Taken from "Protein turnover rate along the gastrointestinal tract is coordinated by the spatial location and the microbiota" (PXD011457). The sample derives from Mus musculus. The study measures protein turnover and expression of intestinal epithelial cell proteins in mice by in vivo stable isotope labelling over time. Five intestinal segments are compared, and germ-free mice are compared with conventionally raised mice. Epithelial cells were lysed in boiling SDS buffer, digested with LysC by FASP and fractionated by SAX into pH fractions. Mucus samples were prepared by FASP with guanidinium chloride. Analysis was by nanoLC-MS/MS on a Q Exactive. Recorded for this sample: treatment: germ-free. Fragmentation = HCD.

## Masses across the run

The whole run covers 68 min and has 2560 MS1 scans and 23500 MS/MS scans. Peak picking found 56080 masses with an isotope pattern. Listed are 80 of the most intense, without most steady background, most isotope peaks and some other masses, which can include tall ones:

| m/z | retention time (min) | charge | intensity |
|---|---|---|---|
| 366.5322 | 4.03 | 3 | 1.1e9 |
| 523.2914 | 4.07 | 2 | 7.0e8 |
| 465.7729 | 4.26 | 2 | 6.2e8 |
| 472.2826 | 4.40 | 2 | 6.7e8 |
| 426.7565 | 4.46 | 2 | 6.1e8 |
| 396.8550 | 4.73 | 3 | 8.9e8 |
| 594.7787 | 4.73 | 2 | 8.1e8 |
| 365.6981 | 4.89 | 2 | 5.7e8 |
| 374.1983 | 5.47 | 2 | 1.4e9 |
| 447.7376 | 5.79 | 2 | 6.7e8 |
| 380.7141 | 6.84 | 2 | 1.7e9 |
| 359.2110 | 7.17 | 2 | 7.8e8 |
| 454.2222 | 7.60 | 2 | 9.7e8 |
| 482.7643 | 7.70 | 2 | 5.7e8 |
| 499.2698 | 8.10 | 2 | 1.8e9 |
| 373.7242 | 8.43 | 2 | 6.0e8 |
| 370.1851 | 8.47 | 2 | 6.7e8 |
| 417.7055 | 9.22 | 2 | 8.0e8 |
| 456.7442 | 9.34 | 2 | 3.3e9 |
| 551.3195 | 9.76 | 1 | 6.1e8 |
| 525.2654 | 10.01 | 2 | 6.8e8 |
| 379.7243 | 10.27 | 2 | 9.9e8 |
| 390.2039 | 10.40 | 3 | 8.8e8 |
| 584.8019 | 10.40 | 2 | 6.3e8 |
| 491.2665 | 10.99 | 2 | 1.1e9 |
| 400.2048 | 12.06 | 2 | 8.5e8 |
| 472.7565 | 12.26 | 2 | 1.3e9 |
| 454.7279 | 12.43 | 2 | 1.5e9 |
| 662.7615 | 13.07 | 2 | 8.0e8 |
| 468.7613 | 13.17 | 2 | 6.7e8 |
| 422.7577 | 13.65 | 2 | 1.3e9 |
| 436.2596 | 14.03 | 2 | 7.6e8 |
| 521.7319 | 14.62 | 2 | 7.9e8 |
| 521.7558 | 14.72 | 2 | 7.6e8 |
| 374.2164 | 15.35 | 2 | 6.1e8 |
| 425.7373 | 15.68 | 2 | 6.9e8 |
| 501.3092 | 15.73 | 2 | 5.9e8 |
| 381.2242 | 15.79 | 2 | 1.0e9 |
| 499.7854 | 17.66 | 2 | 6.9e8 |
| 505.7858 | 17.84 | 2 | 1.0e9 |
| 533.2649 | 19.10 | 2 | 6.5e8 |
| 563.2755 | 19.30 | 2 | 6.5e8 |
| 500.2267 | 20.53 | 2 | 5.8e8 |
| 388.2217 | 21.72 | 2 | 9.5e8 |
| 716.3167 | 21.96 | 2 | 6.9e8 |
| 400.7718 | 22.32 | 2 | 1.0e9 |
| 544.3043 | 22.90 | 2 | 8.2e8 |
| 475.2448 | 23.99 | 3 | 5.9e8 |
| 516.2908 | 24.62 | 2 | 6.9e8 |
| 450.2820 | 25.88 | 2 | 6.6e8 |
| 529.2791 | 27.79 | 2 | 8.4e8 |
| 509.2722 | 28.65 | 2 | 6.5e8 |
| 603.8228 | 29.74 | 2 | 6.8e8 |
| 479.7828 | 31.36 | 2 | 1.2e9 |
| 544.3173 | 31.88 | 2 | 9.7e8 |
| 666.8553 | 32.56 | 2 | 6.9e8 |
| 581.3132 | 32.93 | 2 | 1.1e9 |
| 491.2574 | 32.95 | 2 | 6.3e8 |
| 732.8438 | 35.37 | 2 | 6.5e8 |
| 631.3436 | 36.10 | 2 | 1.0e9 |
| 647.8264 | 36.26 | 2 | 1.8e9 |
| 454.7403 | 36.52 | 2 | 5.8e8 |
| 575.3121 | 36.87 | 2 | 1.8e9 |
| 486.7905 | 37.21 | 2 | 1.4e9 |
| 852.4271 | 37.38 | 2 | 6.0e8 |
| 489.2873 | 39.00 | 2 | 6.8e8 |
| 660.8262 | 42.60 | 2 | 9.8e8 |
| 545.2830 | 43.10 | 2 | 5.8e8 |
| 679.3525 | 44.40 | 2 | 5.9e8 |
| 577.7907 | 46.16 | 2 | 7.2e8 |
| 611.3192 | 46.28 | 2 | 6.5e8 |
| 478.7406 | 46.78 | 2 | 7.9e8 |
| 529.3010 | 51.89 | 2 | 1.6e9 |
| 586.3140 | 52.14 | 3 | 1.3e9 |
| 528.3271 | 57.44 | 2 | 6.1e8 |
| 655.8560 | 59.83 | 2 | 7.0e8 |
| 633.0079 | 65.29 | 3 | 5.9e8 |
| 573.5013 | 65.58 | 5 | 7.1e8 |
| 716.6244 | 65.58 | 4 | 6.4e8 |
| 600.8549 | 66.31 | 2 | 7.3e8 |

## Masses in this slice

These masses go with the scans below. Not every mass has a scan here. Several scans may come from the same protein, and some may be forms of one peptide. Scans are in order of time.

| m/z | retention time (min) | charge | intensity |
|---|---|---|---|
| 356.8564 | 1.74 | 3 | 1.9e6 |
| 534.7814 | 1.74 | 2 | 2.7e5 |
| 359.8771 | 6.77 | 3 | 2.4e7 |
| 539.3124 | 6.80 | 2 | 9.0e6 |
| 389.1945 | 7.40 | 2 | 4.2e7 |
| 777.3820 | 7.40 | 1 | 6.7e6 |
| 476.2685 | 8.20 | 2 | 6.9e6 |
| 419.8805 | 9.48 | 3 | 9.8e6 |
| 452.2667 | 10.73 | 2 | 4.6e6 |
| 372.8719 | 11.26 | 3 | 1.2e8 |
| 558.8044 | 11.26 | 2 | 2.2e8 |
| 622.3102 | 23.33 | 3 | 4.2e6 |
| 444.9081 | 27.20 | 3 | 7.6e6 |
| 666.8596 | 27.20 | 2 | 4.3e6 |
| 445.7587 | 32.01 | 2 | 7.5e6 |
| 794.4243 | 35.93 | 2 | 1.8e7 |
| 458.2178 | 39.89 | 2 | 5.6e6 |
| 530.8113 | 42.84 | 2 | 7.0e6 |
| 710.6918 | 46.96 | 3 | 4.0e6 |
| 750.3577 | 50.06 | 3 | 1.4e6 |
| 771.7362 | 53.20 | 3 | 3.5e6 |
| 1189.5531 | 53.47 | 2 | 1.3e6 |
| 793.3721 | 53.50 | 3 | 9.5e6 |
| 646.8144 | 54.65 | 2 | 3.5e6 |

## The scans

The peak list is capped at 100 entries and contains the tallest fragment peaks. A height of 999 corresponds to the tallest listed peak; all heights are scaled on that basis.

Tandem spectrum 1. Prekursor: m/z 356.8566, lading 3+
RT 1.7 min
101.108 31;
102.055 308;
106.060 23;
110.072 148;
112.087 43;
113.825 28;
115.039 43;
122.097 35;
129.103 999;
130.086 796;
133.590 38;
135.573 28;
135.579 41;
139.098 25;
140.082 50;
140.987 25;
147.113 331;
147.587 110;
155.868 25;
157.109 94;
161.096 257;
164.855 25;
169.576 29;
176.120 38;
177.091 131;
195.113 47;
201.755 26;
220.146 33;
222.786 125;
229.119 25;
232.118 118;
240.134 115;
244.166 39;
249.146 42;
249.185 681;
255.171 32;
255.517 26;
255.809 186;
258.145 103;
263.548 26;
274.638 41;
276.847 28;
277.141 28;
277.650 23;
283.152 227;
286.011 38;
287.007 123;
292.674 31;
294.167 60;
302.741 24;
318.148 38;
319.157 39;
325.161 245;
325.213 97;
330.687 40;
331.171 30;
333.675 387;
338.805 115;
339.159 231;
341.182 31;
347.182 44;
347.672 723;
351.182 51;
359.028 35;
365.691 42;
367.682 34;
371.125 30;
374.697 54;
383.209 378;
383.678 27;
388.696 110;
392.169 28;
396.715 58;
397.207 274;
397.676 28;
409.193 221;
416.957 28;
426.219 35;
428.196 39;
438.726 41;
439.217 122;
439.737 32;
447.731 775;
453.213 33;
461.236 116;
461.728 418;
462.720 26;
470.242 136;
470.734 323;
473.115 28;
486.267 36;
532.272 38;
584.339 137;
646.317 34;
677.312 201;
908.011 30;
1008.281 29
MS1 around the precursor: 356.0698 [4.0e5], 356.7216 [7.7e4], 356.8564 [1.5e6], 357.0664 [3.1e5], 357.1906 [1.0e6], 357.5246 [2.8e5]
Candidates, best first:
1. RHDREVEK, confident
From: Ceramide transfer protein (Cert1, Q9EQG9)
Annotation:
101.108,K immonium
102.055,E immonium
110.072,H immonium
112.087,R-NH3 immonium
129.103,y1-H2O
130.086,y1-NH3
147.113,y1
147.587,b2^2
229.119,internal-EV
258.145,y2-H2O
274.638,b4-NH3^2
277.141,b2-NH3
283.152,b4^2
294.167,b2
330.687,y5^2
339.159,b5-NH3^2
347.672,b5^2
351.182,prec-NH3^3
388.696,b6-NH3^2
392.169,b3-NH3
397.207,b6^2
409.193,b3
453.213,b7-NH3^2
461.728,b7^2
677.312,b5-NH3

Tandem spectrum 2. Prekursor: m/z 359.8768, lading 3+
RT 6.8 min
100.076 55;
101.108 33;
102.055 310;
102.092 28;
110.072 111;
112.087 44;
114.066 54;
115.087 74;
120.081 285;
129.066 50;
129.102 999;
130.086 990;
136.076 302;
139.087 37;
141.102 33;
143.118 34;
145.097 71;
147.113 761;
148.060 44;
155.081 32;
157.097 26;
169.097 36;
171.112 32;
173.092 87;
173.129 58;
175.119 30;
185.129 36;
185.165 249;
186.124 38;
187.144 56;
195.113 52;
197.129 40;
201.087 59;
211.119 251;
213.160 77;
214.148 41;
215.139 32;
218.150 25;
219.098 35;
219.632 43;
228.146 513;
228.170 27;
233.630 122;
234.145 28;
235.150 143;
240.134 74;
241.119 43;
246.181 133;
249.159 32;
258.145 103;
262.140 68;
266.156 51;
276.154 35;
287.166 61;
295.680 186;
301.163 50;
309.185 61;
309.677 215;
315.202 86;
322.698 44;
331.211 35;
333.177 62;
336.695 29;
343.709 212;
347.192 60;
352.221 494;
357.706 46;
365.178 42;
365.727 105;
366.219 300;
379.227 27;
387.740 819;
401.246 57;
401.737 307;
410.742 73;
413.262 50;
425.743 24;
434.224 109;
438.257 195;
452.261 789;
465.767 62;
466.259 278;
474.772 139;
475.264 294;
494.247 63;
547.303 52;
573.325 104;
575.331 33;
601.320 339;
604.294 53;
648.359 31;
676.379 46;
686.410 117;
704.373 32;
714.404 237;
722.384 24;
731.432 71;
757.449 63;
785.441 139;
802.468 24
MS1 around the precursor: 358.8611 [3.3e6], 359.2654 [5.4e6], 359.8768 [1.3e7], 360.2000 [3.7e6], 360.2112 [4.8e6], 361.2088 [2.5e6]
Candidates, best first:
1. ARARYLAEK, confident
From: Elongation factor 2 (Eef2, P58252)
Annotation:
101.108,K immonium
102.055,E immonium
112.087,R-NH3 immonium
129.102,y1-H2O
130.086,y1-NH3
136.076,Y immonium
147.113,y1
211.119,b2-NH3
219.632,b4-NH3^2
228.146,b2
258.145,y2-H2O
276.154,y2
301.163,b5-NH3^2
309.677,b5^2
347.192,y3
357.706,b6-NH3^2
366.219,b6^2
401.737,b7^2
425.743,y7^2
438.257,b4-NH3
466.259,b8^2
601.320,b5-NH3
714.404,b6-NH3
731.432,b6
785.441,b7-NH3
802.468,b7

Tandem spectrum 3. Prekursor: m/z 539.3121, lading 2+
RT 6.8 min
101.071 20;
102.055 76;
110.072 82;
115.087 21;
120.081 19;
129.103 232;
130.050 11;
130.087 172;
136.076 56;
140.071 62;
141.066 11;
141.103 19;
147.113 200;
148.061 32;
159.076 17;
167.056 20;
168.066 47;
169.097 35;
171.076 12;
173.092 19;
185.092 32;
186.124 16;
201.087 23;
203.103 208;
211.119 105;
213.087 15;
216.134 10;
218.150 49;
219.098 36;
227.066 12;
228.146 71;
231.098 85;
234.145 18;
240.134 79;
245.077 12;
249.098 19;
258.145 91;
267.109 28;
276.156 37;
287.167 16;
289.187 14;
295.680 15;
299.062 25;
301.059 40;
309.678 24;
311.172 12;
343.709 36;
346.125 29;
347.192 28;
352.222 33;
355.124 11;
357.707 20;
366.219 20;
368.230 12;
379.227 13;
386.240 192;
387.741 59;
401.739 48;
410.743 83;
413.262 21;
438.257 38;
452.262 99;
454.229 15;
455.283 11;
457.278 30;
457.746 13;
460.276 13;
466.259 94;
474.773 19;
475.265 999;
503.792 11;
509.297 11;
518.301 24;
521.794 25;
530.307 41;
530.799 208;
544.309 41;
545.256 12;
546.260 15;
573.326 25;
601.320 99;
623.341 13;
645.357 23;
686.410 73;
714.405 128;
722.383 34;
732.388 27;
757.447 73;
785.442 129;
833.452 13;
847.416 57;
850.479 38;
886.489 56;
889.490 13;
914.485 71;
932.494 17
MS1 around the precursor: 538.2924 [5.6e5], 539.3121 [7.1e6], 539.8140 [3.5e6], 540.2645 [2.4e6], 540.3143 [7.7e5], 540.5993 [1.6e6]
Same neutral mass as scan 2, at another charge and at about the same time. Recurring here: scan 2's b2, b5^2, b6^2, b7^2, b8^2, y1, y2 and y3.
Candidates, best first:
1. ARARYLAEK, confident
From: Elongation factor 2 (Eef2, P58252)
Annotation:
102.055,E immonium
129.103,y1-H2O
130.087,y1-NH3
136.076,Y immonium
147.113,y1
211.119,b2-NH3
228.146,b2
258.145,y2-H2O
276.156,y2
309.678,b5^2
347.192,y3
357.707,b6-NH3^2
366.219,b6^2
401.739,b7^2
438.257,b4-NH3
455.283,b4
457.746,b8-NH3^2
460.276,y4
466.259,b8^2
503.792,y8^2
530.307,prec-H2O^2
530.799,prec-NH3^2
601.320,b5-NH3
623.341,y5
714.405,b6-NH3
785.442,b7-NH3
833.452,y7-NH3
850.479,y7
914.485,b8-NH3

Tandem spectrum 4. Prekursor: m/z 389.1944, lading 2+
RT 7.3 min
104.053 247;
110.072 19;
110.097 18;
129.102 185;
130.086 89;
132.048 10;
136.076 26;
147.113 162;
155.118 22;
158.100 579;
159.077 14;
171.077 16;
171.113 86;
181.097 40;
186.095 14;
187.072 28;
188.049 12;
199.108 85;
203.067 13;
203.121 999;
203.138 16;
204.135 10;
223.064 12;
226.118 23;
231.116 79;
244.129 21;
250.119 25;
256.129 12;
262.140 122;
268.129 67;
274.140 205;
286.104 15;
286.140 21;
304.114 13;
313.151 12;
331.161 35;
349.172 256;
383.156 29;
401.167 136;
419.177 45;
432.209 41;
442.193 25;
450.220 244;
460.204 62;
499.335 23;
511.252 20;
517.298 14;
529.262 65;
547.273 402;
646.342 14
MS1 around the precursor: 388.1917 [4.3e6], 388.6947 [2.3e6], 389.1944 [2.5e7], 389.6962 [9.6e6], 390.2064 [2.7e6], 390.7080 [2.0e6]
Candidates, best first:
1. MVPTSDK, confident
From: Elongation factor 2 (Eef2, P58252)
Annotation:
104.053,M immonium
129.102,y1-H2O
130.086,y1-NH3
147.113,y1
171.113,internal-PT-CO
181.097,internal-PT-H2O
199.108,internal-PT
203.067,internal-SD
203.121,a2
231.116,b2
244.129,y2-H2O
262.140,y2
268.129,internal-PTS-H2O
274.140,y5^2
286.104,internal-TSD-H2O
286.140,internal-PTS
304.114,internal-TSD
331.161,y3-H2O
349.172,y3
401.167,internal-PTSD
432.209,y4-H2O
450.220,y4
529.262,y5-H2O
547.273,y5
646.342,y6

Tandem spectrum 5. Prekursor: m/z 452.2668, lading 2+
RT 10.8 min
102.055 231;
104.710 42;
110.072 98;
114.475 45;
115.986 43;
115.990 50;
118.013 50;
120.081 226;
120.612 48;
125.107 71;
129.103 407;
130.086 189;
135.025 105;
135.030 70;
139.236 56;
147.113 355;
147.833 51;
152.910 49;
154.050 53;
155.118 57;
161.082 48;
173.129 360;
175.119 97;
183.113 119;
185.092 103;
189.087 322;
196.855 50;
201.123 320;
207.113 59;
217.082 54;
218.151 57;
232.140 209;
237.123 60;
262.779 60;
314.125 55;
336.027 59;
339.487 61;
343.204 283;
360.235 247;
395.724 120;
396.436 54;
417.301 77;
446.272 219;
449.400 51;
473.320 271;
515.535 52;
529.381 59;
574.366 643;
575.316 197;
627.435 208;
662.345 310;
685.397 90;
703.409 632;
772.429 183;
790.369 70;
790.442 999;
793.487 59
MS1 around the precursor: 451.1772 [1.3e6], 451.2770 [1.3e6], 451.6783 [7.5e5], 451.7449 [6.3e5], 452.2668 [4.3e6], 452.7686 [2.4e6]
Candidates, best first:
1. LSETLGRK, confident
From: LIM and senescent cell antigen-like-containing domain protein 1 (Lims1, Q99JW4)
Annotation:
102.055,E immonium
129.103,y1-H2O
130.086,y1-NH3
147.113,y1
173.129,a2
183.113,b2-H2O
189.087,internal-SE-CO
201.123,b2
217.082,internal-SE
360.235,y3
395.724,y7^2
473.320,y4
574.366,y5
685.397,y6-H2O
703.409,y6
772.429,y7-H2O
790.442,y7

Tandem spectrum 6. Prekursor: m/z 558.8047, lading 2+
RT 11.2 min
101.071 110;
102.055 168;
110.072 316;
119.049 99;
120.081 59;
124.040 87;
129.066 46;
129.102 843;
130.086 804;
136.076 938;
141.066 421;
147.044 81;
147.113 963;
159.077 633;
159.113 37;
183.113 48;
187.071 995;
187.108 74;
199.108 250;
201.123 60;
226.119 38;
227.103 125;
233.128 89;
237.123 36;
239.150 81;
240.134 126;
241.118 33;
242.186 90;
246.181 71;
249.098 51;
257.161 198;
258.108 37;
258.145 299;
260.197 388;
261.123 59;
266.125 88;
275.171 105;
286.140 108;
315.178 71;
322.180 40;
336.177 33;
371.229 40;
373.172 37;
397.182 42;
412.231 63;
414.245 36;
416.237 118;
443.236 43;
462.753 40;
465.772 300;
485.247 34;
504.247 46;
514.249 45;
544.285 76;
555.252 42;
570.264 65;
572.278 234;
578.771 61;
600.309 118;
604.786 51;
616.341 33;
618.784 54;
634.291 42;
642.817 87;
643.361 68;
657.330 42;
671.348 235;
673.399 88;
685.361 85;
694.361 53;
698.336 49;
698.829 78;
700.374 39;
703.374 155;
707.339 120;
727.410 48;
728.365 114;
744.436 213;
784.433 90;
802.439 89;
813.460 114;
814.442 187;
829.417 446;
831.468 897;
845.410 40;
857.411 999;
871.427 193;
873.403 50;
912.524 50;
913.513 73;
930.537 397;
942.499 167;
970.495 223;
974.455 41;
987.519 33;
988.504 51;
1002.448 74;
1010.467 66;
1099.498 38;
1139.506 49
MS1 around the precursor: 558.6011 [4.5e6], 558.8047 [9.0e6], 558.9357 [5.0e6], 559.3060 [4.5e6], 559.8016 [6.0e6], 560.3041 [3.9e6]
Candidates, best first:
1. GEVSARQELK, confident
From: Elongation factor 2 (Eef2, P58252)
Annotation:
101.071,Q immonium
102.055,E immonium
129.102,y1-H2O
130.086,y1-NH3
147.113,y1
159.077,a2
159.113,internal-VS-CO
187.071,b2
187.108,internal-VS
242.186,y2-H2O
258.108,internal-QE
258.145,a3
260.197,y2
286.140,b3
315.178,internal-SAR
371.229,y3-H2O
373.172,b4
414.245,internal-VSAR
416.237,y7^2
443.236,internal-SARQ
465.772,y8^2
485.247,internal-ARQE
600.309,b6
673.399,y5
700.374,a7
727.410,y6-NH3
728.365,b7
744.436,y6
813.460,y7-H2O
814.442,y7-NH3
829.417,a8
831.468,y7
857.411,b8
912.524,y8-H2O
913.513,y8-NH3
930.537,y8
942.499,a9
970.495,b9

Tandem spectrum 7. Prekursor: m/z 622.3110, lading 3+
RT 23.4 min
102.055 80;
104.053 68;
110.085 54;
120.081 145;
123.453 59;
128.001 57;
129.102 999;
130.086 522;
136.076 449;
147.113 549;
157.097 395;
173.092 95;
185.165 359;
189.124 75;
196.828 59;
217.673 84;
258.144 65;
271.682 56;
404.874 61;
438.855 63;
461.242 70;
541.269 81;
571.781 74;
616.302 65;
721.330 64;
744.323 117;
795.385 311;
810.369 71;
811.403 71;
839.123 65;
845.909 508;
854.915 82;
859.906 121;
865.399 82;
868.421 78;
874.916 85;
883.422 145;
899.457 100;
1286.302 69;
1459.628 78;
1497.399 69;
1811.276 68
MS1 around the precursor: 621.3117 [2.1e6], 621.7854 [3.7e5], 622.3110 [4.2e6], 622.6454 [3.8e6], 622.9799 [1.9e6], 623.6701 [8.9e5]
Candidates, best first:
1. VGSPSSRIDRADFSNEK, probable
From: Acylphosphatase-2 (Acyp2, P56375)
Annotation:
102.055,E immonium
120.081,F immonium
129.102,a2
130.086,y1-NH3
147.113,y1
157.097,b2
258.144,y2-H2O
541.269,y14^3
616.302,prec-H2O^3
795.385,b15^2
810.369,y7
811.403,y14^2
845.909,y15-H2O^2
854.915,y15^2
859.906,b16^2
874.916,y16-NH3^2
883.422,y16^2
899.457,b9

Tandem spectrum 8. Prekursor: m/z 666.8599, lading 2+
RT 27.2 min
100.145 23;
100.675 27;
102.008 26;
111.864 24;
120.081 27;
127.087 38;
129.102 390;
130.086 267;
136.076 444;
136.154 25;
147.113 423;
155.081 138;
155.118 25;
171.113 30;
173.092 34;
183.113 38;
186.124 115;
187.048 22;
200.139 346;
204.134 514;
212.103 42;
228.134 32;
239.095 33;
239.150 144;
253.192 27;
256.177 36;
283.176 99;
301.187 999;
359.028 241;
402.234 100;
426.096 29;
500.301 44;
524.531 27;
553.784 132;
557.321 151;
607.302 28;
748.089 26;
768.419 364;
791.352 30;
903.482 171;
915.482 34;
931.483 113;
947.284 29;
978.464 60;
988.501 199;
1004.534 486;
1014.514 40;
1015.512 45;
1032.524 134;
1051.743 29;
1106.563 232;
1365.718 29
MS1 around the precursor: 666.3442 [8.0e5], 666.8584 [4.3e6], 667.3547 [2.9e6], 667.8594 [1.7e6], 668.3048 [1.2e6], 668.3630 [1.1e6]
Candidates, best first:
1. VRIMGPNYTPGK, confident
From: Elongation factor 2 (Eef2, P58252)
Annotation:
127.087,internal-GP-CO
129.102,y1-H2O
130.086,y1-NH3
136.076,Y immonium
147.113,y1
155.081,internal-GP
186.124,y2-H2O
204.134,y2
212.103,internal-PN
239.150,b2-NH3
256.177,b2
283.176,y3-H2O
301.187,y3
402.234,y4
500.301,b4
557.321,b5
768.419,b7
903.482,a8
931.483,b8
1004.534,a9
1014.514,b9-H2O
1015.512,b9-NH3
1032.524,b9

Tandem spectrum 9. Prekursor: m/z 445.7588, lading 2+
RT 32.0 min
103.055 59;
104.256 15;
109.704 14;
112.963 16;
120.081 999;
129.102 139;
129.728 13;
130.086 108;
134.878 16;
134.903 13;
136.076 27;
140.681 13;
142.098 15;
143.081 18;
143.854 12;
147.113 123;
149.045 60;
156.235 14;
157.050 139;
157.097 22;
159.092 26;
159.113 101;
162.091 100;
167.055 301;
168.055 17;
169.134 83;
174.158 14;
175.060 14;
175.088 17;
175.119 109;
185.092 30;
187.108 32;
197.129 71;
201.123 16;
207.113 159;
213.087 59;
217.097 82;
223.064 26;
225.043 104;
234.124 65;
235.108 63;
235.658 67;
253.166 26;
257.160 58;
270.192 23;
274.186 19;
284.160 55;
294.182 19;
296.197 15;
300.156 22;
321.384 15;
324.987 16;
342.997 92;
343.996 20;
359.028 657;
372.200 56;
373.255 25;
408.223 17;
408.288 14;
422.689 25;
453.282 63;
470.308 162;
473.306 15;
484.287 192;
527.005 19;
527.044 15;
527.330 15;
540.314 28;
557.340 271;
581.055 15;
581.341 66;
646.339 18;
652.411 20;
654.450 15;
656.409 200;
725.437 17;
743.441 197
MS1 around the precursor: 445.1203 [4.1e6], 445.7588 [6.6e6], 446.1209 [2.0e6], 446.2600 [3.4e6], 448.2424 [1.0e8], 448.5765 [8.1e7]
Candidates, best first:
1. FSVSPVVR, confident
From: Elongation factor 2 (Eef2, P58252)
Annotation:
120.081,F immonium
157.097,internal-SP-CO
159.113,internal-SV-CO
169.134,internal-PV-CO
175.119,y1
185.092,internal-SP
187.108,internal-SV
197.129,internal-PV
207.113,a2
217.097,b2-H2O
235.108,b2
235.658,y4^2
257.160,y2-NH3
274.186,y2
284.160,internal-VSP
296.197,internal-PVV
373.255,y3
453.282,y4-NH3
470.308,y4
540.314,y5-NH3
557.340,y5
656.409,y6
725.437,y7-H2O
743.441,y7

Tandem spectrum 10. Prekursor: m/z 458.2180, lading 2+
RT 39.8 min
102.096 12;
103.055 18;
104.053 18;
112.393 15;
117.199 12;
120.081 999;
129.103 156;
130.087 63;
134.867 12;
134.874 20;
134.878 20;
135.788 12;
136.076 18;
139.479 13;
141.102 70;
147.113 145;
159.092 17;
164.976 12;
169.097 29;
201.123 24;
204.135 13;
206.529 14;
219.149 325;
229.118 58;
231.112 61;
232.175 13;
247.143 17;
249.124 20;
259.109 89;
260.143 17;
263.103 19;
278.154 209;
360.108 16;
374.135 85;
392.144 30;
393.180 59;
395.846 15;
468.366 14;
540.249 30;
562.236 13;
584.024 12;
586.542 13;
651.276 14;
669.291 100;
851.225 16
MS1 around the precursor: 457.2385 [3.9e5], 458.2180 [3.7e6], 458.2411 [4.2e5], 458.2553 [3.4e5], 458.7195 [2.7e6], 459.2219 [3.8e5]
Candidates, best first:
1. FVEFDMK, confident
From: LIM and senescent cell antigen-like-containing domain protein 1 (Lims1, Q99JW4) (or a close relative)
Annotation:
104.053,M immonium
120.081,F immonium
129.103,y1-H2O
130.087,y1-NH3
147.113,y1
201.123,internal-VE-CO
219.149,a2
229.118,internal-VE
247.143,b2
260.143,y2-H2O
263.103,internal-FD
278.154,y2
374.135,internal-EFD-H2O
392.144,internal-EFD
393.180,y3
540.249,y4
651.276,y5-H2O
669.291,y5

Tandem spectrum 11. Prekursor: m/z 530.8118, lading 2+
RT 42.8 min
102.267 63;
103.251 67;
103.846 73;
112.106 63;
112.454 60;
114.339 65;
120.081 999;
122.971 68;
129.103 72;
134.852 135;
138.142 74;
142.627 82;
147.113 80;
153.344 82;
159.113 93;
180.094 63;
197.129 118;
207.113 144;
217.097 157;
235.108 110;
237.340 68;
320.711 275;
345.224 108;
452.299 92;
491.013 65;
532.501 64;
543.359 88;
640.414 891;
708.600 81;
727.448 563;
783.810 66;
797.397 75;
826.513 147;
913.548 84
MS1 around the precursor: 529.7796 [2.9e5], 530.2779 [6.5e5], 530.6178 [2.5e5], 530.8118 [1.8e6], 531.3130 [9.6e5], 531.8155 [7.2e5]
Compared with scan 9, this peptide measures about 170.11 Da heavier. The peaks in common include scan 9's b2. Shifted by that mass, divided by the ion's charge: that scan's y1 to 345.224 (y3 here), y3 to 543.359 (y5 here), y4 to 640.414 (y6 here), y4^2 to 320.711 (y6^2 here), y5 to 727.448 (y7 here).
Candidates, best first:
1. FSVSPVVRVA, confident
From: Elongation factor 2 (Eef2, P58252)
Annotation:
120.081,F immonium
197.129,internal-PV
207.113,a2
217.097,b2-H2O
235.108,b2
320.711,y6^2
345.224,y3
452.299,internal-PVVR
543.359,y5
640.414,y6
727.448,y7
826.513,y8
913.548,y9

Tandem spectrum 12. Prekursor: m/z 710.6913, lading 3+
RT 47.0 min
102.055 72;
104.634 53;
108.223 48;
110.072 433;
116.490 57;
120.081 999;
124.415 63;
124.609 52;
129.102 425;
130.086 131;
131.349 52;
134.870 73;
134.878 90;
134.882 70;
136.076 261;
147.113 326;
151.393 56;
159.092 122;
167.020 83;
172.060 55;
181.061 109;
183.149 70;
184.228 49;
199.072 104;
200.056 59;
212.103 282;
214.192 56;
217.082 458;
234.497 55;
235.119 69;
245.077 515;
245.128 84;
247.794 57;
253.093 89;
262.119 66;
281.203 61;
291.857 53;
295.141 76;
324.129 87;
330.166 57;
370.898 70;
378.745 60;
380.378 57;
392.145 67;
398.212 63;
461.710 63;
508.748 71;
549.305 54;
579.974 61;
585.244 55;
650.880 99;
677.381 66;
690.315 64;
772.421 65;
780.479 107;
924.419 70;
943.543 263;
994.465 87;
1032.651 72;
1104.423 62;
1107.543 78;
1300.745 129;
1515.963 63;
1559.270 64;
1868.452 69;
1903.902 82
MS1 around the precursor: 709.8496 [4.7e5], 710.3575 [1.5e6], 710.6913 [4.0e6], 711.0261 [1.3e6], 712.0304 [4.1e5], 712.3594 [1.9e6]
Candidates, best first:
1. DEFNADHPFIYIIRHNK picked at isotope +1, probable
From: Serpin B5 (Serpinb5, P70124)
Annotation:
102.055,E immonium
110.072,H immonium
120.081,F immonium
129.102,y1-H2O
130.086,y1-NH3
136.076,Y immonium
147.113,y1
217.082,a2
235.119,internal-HP
245.077,b2
245.128,internal-PF
253.093,internal-DH
262.119,internal-FN
324.129,internal-ADH
392.145,b3
398.212,y3
579.974,y14^3
585.244,b10-NH3^2
650.880,y10^2
780.479,y6
943.543,y7
1300.745,y10

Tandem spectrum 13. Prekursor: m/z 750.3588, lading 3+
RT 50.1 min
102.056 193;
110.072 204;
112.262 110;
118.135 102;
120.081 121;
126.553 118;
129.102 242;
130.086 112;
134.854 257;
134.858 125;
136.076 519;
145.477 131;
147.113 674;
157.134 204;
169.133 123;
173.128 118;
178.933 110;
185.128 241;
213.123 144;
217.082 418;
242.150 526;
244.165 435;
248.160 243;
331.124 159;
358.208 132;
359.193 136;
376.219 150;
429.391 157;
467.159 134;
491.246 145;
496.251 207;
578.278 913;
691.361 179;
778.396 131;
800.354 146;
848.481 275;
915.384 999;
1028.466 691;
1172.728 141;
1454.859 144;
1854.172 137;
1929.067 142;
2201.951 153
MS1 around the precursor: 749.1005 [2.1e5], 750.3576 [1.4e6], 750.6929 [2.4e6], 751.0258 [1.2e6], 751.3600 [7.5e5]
Candidates, best first:
1. LTDGHFEDILSENSISDQTK, confident
From: Serpin B5 (Serpinb5, P70124)
Annotation:
102.056,E immonium
110.072,H immonium
120.081,F immonium
129.102,y1-H2O
130.086,y1-NH3
147.113,y1
217.082,internal-TD
248.160,y2
331.124,internal-SEN
358.208,y3-H2O
359.193,y3-NH3
376.219,y3
491.246,y4
578.278,y5
691.361,y6
778.396,y7
800.354,b7
915.384,b8
1028.466,b9

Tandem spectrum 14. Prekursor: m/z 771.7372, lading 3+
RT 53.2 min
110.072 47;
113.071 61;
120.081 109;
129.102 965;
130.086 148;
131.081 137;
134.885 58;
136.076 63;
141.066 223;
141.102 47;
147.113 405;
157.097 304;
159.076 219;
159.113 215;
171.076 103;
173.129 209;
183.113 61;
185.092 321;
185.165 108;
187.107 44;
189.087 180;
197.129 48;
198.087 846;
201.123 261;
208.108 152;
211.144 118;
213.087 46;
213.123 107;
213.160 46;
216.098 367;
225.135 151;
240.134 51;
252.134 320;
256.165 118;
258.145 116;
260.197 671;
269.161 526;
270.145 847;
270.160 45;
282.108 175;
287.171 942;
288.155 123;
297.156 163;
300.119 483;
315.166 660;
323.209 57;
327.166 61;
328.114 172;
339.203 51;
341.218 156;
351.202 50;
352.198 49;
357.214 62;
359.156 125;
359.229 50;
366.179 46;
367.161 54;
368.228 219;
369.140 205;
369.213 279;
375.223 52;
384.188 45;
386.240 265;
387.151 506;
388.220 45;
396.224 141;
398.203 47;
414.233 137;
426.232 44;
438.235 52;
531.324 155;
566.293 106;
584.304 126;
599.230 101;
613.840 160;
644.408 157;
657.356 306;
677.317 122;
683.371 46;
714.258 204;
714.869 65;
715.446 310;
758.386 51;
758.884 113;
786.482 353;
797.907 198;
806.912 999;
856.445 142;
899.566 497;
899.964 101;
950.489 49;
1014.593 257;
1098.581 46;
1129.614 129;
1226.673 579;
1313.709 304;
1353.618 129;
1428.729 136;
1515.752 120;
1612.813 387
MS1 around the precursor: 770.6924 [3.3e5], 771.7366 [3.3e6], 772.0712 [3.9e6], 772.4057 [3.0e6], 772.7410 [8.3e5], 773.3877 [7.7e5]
Candidates, best first:
1. GTGVVTSVPSDSPDDLAALRDLK, confident
From: Leucine--tRNA ligase, cytoplasmic (Lars1, Q8BMJ2)
Annotation:
129.102,y1-H2O
130.086,y1-NH3
131.081,a2
141.066,b2-H2O
147.113,y1
157.097,internal-GV
159.076,b2
159.113,internal-SV-CO
171.076,internal-TS-H2O
173.129,internal-VT-CO
183.113,internal-VT-H2O
185.092,internal-PS
187.107,internal-SV
189.087,internal-TS
197.129,internal-VP
198.087,b3-H2O
201.123,internal-VT
213.087,internal-PD
216.098,b3
240.134,internal-TGV-H2O
256.165,internal-GVV
258.145,internal-TGV
260.197,y2
270.145,internal-VTS-H2O
282.108,internal-PSD-H2O
287.171,a4
288.155,internal-VTS
297.156,b4-H2O
300.119,internal-PSD
315.166,b4
328.114,internal-PDD
357.214,y3-H2O
375.223,y3
386.240,a5
387.151,internal-PSDS
396.224,b5-H2O
414.233,b5
531.324,y4
584.304,b7-H2O
599.230,internal-PSDSPD
613.840,y11^2
644.408,y5
657.356,y12^2
683.371,b8-H2O
714.869,y13^2
715.446,y6
758.386,y14^2
786.482,y7
797.907,y15-H2O^2
806.912,y15^2
856.445,y16^2
899.566,y8
899.964,y17^2
950.489,y18^2
1014.593,y9
1129.614,y10
1226.673,y11
1313.709,y12
1428.729,y13
1515.752,y14
1612.813,y15

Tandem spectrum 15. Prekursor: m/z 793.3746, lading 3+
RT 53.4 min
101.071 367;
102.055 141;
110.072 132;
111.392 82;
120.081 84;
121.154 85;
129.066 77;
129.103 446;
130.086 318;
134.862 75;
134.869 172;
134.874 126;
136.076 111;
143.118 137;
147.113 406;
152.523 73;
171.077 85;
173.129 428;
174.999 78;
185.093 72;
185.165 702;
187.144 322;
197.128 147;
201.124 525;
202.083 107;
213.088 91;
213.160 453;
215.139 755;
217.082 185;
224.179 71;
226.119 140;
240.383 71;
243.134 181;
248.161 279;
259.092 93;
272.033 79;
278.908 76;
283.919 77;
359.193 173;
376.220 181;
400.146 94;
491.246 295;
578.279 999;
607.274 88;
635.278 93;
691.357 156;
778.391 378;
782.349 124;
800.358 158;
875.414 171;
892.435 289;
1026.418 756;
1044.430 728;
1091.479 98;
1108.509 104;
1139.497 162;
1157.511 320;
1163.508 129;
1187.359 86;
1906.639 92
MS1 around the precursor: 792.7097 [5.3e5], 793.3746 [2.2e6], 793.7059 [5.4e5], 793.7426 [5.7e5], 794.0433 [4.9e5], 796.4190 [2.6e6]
Compared with scan 13, this peptide measures about 129.05 Da heavier. Shared peaks include scan 13's y1, y2, y3, y4, y5, y6 and y7. Shifted by that mass: scan 13's b8 to 1044.430 (b9 here), b9 to 1157.511 (b10 here).
Candidates, best first:
1. ELTDGHFEDILSENSISDQTK, confident
From: Serpin B5 (Serpinb5, P70124)
Annotation:
101.071,Q immonium
102.055,a1
110.072,H immonium
120.081,F immonium
129.103,y1-H2O
130.086,y1-NH3
147.113,y1
173.129,internal-LS-CO
201.124,internal-LS
202.083,internal-NS
215.139,a2
217.082,internal-TD
243.134,b2
248.161,y2
359.193,y3-NH3
376.220,y3
491.246,y4
578.279,y5
635.278,b6-H2O
691.357,y6
778.391,y7
782.349,b7-H2O
800.358,b7
875.414,y8-NH3
892.435,y8
1026.418,b9-H2O
1044.430,b9
1091.479,y10-NH3
1108.509,y10
1139.497,b10-H2O
1157.511,b10

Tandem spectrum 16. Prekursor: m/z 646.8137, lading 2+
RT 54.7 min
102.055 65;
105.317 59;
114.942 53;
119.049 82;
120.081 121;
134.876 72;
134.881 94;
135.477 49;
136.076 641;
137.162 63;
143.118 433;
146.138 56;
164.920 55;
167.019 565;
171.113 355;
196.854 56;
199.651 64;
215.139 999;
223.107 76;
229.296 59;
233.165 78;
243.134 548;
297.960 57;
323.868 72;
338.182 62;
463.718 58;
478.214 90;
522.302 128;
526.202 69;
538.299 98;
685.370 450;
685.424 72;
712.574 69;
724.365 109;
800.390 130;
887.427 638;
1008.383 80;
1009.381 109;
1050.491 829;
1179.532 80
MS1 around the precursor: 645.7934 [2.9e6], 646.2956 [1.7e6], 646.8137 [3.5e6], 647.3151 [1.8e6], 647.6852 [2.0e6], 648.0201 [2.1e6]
Candidates, best first:
1. LEYSDFSIRY, confident
From: Acylphosphatase-2 (Acyp2, P56375)
Annotation:
102.055,E immonium
120.081,F immonium
136.076,Y immonium
215.139,a2
243.134,b2
338.182,y2
538.299,y4
685.370,y5
800.390,y6
887.427,y7
1050.491,y8
1179.532,y9

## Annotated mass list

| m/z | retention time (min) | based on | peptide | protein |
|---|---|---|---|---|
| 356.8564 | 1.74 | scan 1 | RHDREVEK | Cert1 |
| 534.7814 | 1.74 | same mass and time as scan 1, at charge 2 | RHDREVEK | Cert1 |
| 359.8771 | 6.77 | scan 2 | ARARYLAEK | Eef2 |
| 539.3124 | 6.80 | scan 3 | ARARYLAEK | Eef2 |
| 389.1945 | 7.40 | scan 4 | MVPTSDK | Eef2 |
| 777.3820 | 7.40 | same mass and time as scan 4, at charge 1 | MVPTSDK | Eef2 |
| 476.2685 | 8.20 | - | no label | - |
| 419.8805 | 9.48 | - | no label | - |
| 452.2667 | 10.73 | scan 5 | LSETLGRK | Lims1 |
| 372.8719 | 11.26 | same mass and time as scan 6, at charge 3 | GEVSARQELK | Eef2 |
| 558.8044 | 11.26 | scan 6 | GEVSARQELK | Eef2 |
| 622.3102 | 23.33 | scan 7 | VGSPSSRIDRADFSNEK | Acyp2 |
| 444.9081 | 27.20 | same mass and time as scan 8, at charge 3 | VRIMGPNYTPGK | Eef2 |
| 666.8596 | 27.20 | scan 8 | VRIMGPNYTPGK | Eef2 |
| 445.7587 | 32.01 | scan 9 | FSVSPVVR | Eef2 |
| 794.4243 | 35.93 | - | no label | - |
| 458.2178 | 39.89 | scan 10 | FVEFDMK | Lims1 (or a close relative) |
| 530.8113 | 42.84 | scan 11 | FSVSPVVRVA | Eef2 |
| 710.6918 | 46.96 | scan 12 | DEFNADHPFIYIIRHNK picked at isotope +1 | Serpinb5 |
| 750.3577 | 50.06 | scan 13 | LTDGHFEDILSENSISDQTK | Serpinb5 |
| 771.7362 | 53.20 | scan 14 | GTGVVTSVPSDSPDDLAALRDLK | Lars1 |
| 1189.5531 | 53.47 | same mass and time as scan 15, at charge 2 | ELTDGHFEDILSENSISDQTK | Serpinb5 |
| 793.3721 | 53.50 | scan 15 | ELTDGHFEDILSENSISDQTK | Serpinb5 |
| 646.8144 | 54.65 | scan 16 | LEYSDFSIRY | Acyp2 |

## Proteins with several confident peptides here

- Scans 2, 3, 4, 6, 8, 9 and 11: 6 peptides of Elongation factor 2 (Eef2, P58252). These scans cover residues 401-407, 427-438, 499-508 and 620-638 of its 858 residues.
- Scans 5 and 10: 2 peptides of LIM and senescent cell antigen-like-containing domain protein 1 (Lims1, Q99JW4). These scans cover residues 291-297 and 318-325 of its 325 residues. 1 of the peptides could also come from a close relative.
- Scans 7 and 16: 2 peptides of Acylphosphatase-2 (Acyp2, P56375). These scans cover residues 76-92 and 97-106 of its 106 residues.
- Scans 12, 13 and 15: 3 peptides of Serpin B5 (Serpinb5, P70124). These scans cover residues 138-158 and 346-362 of its 375 residues.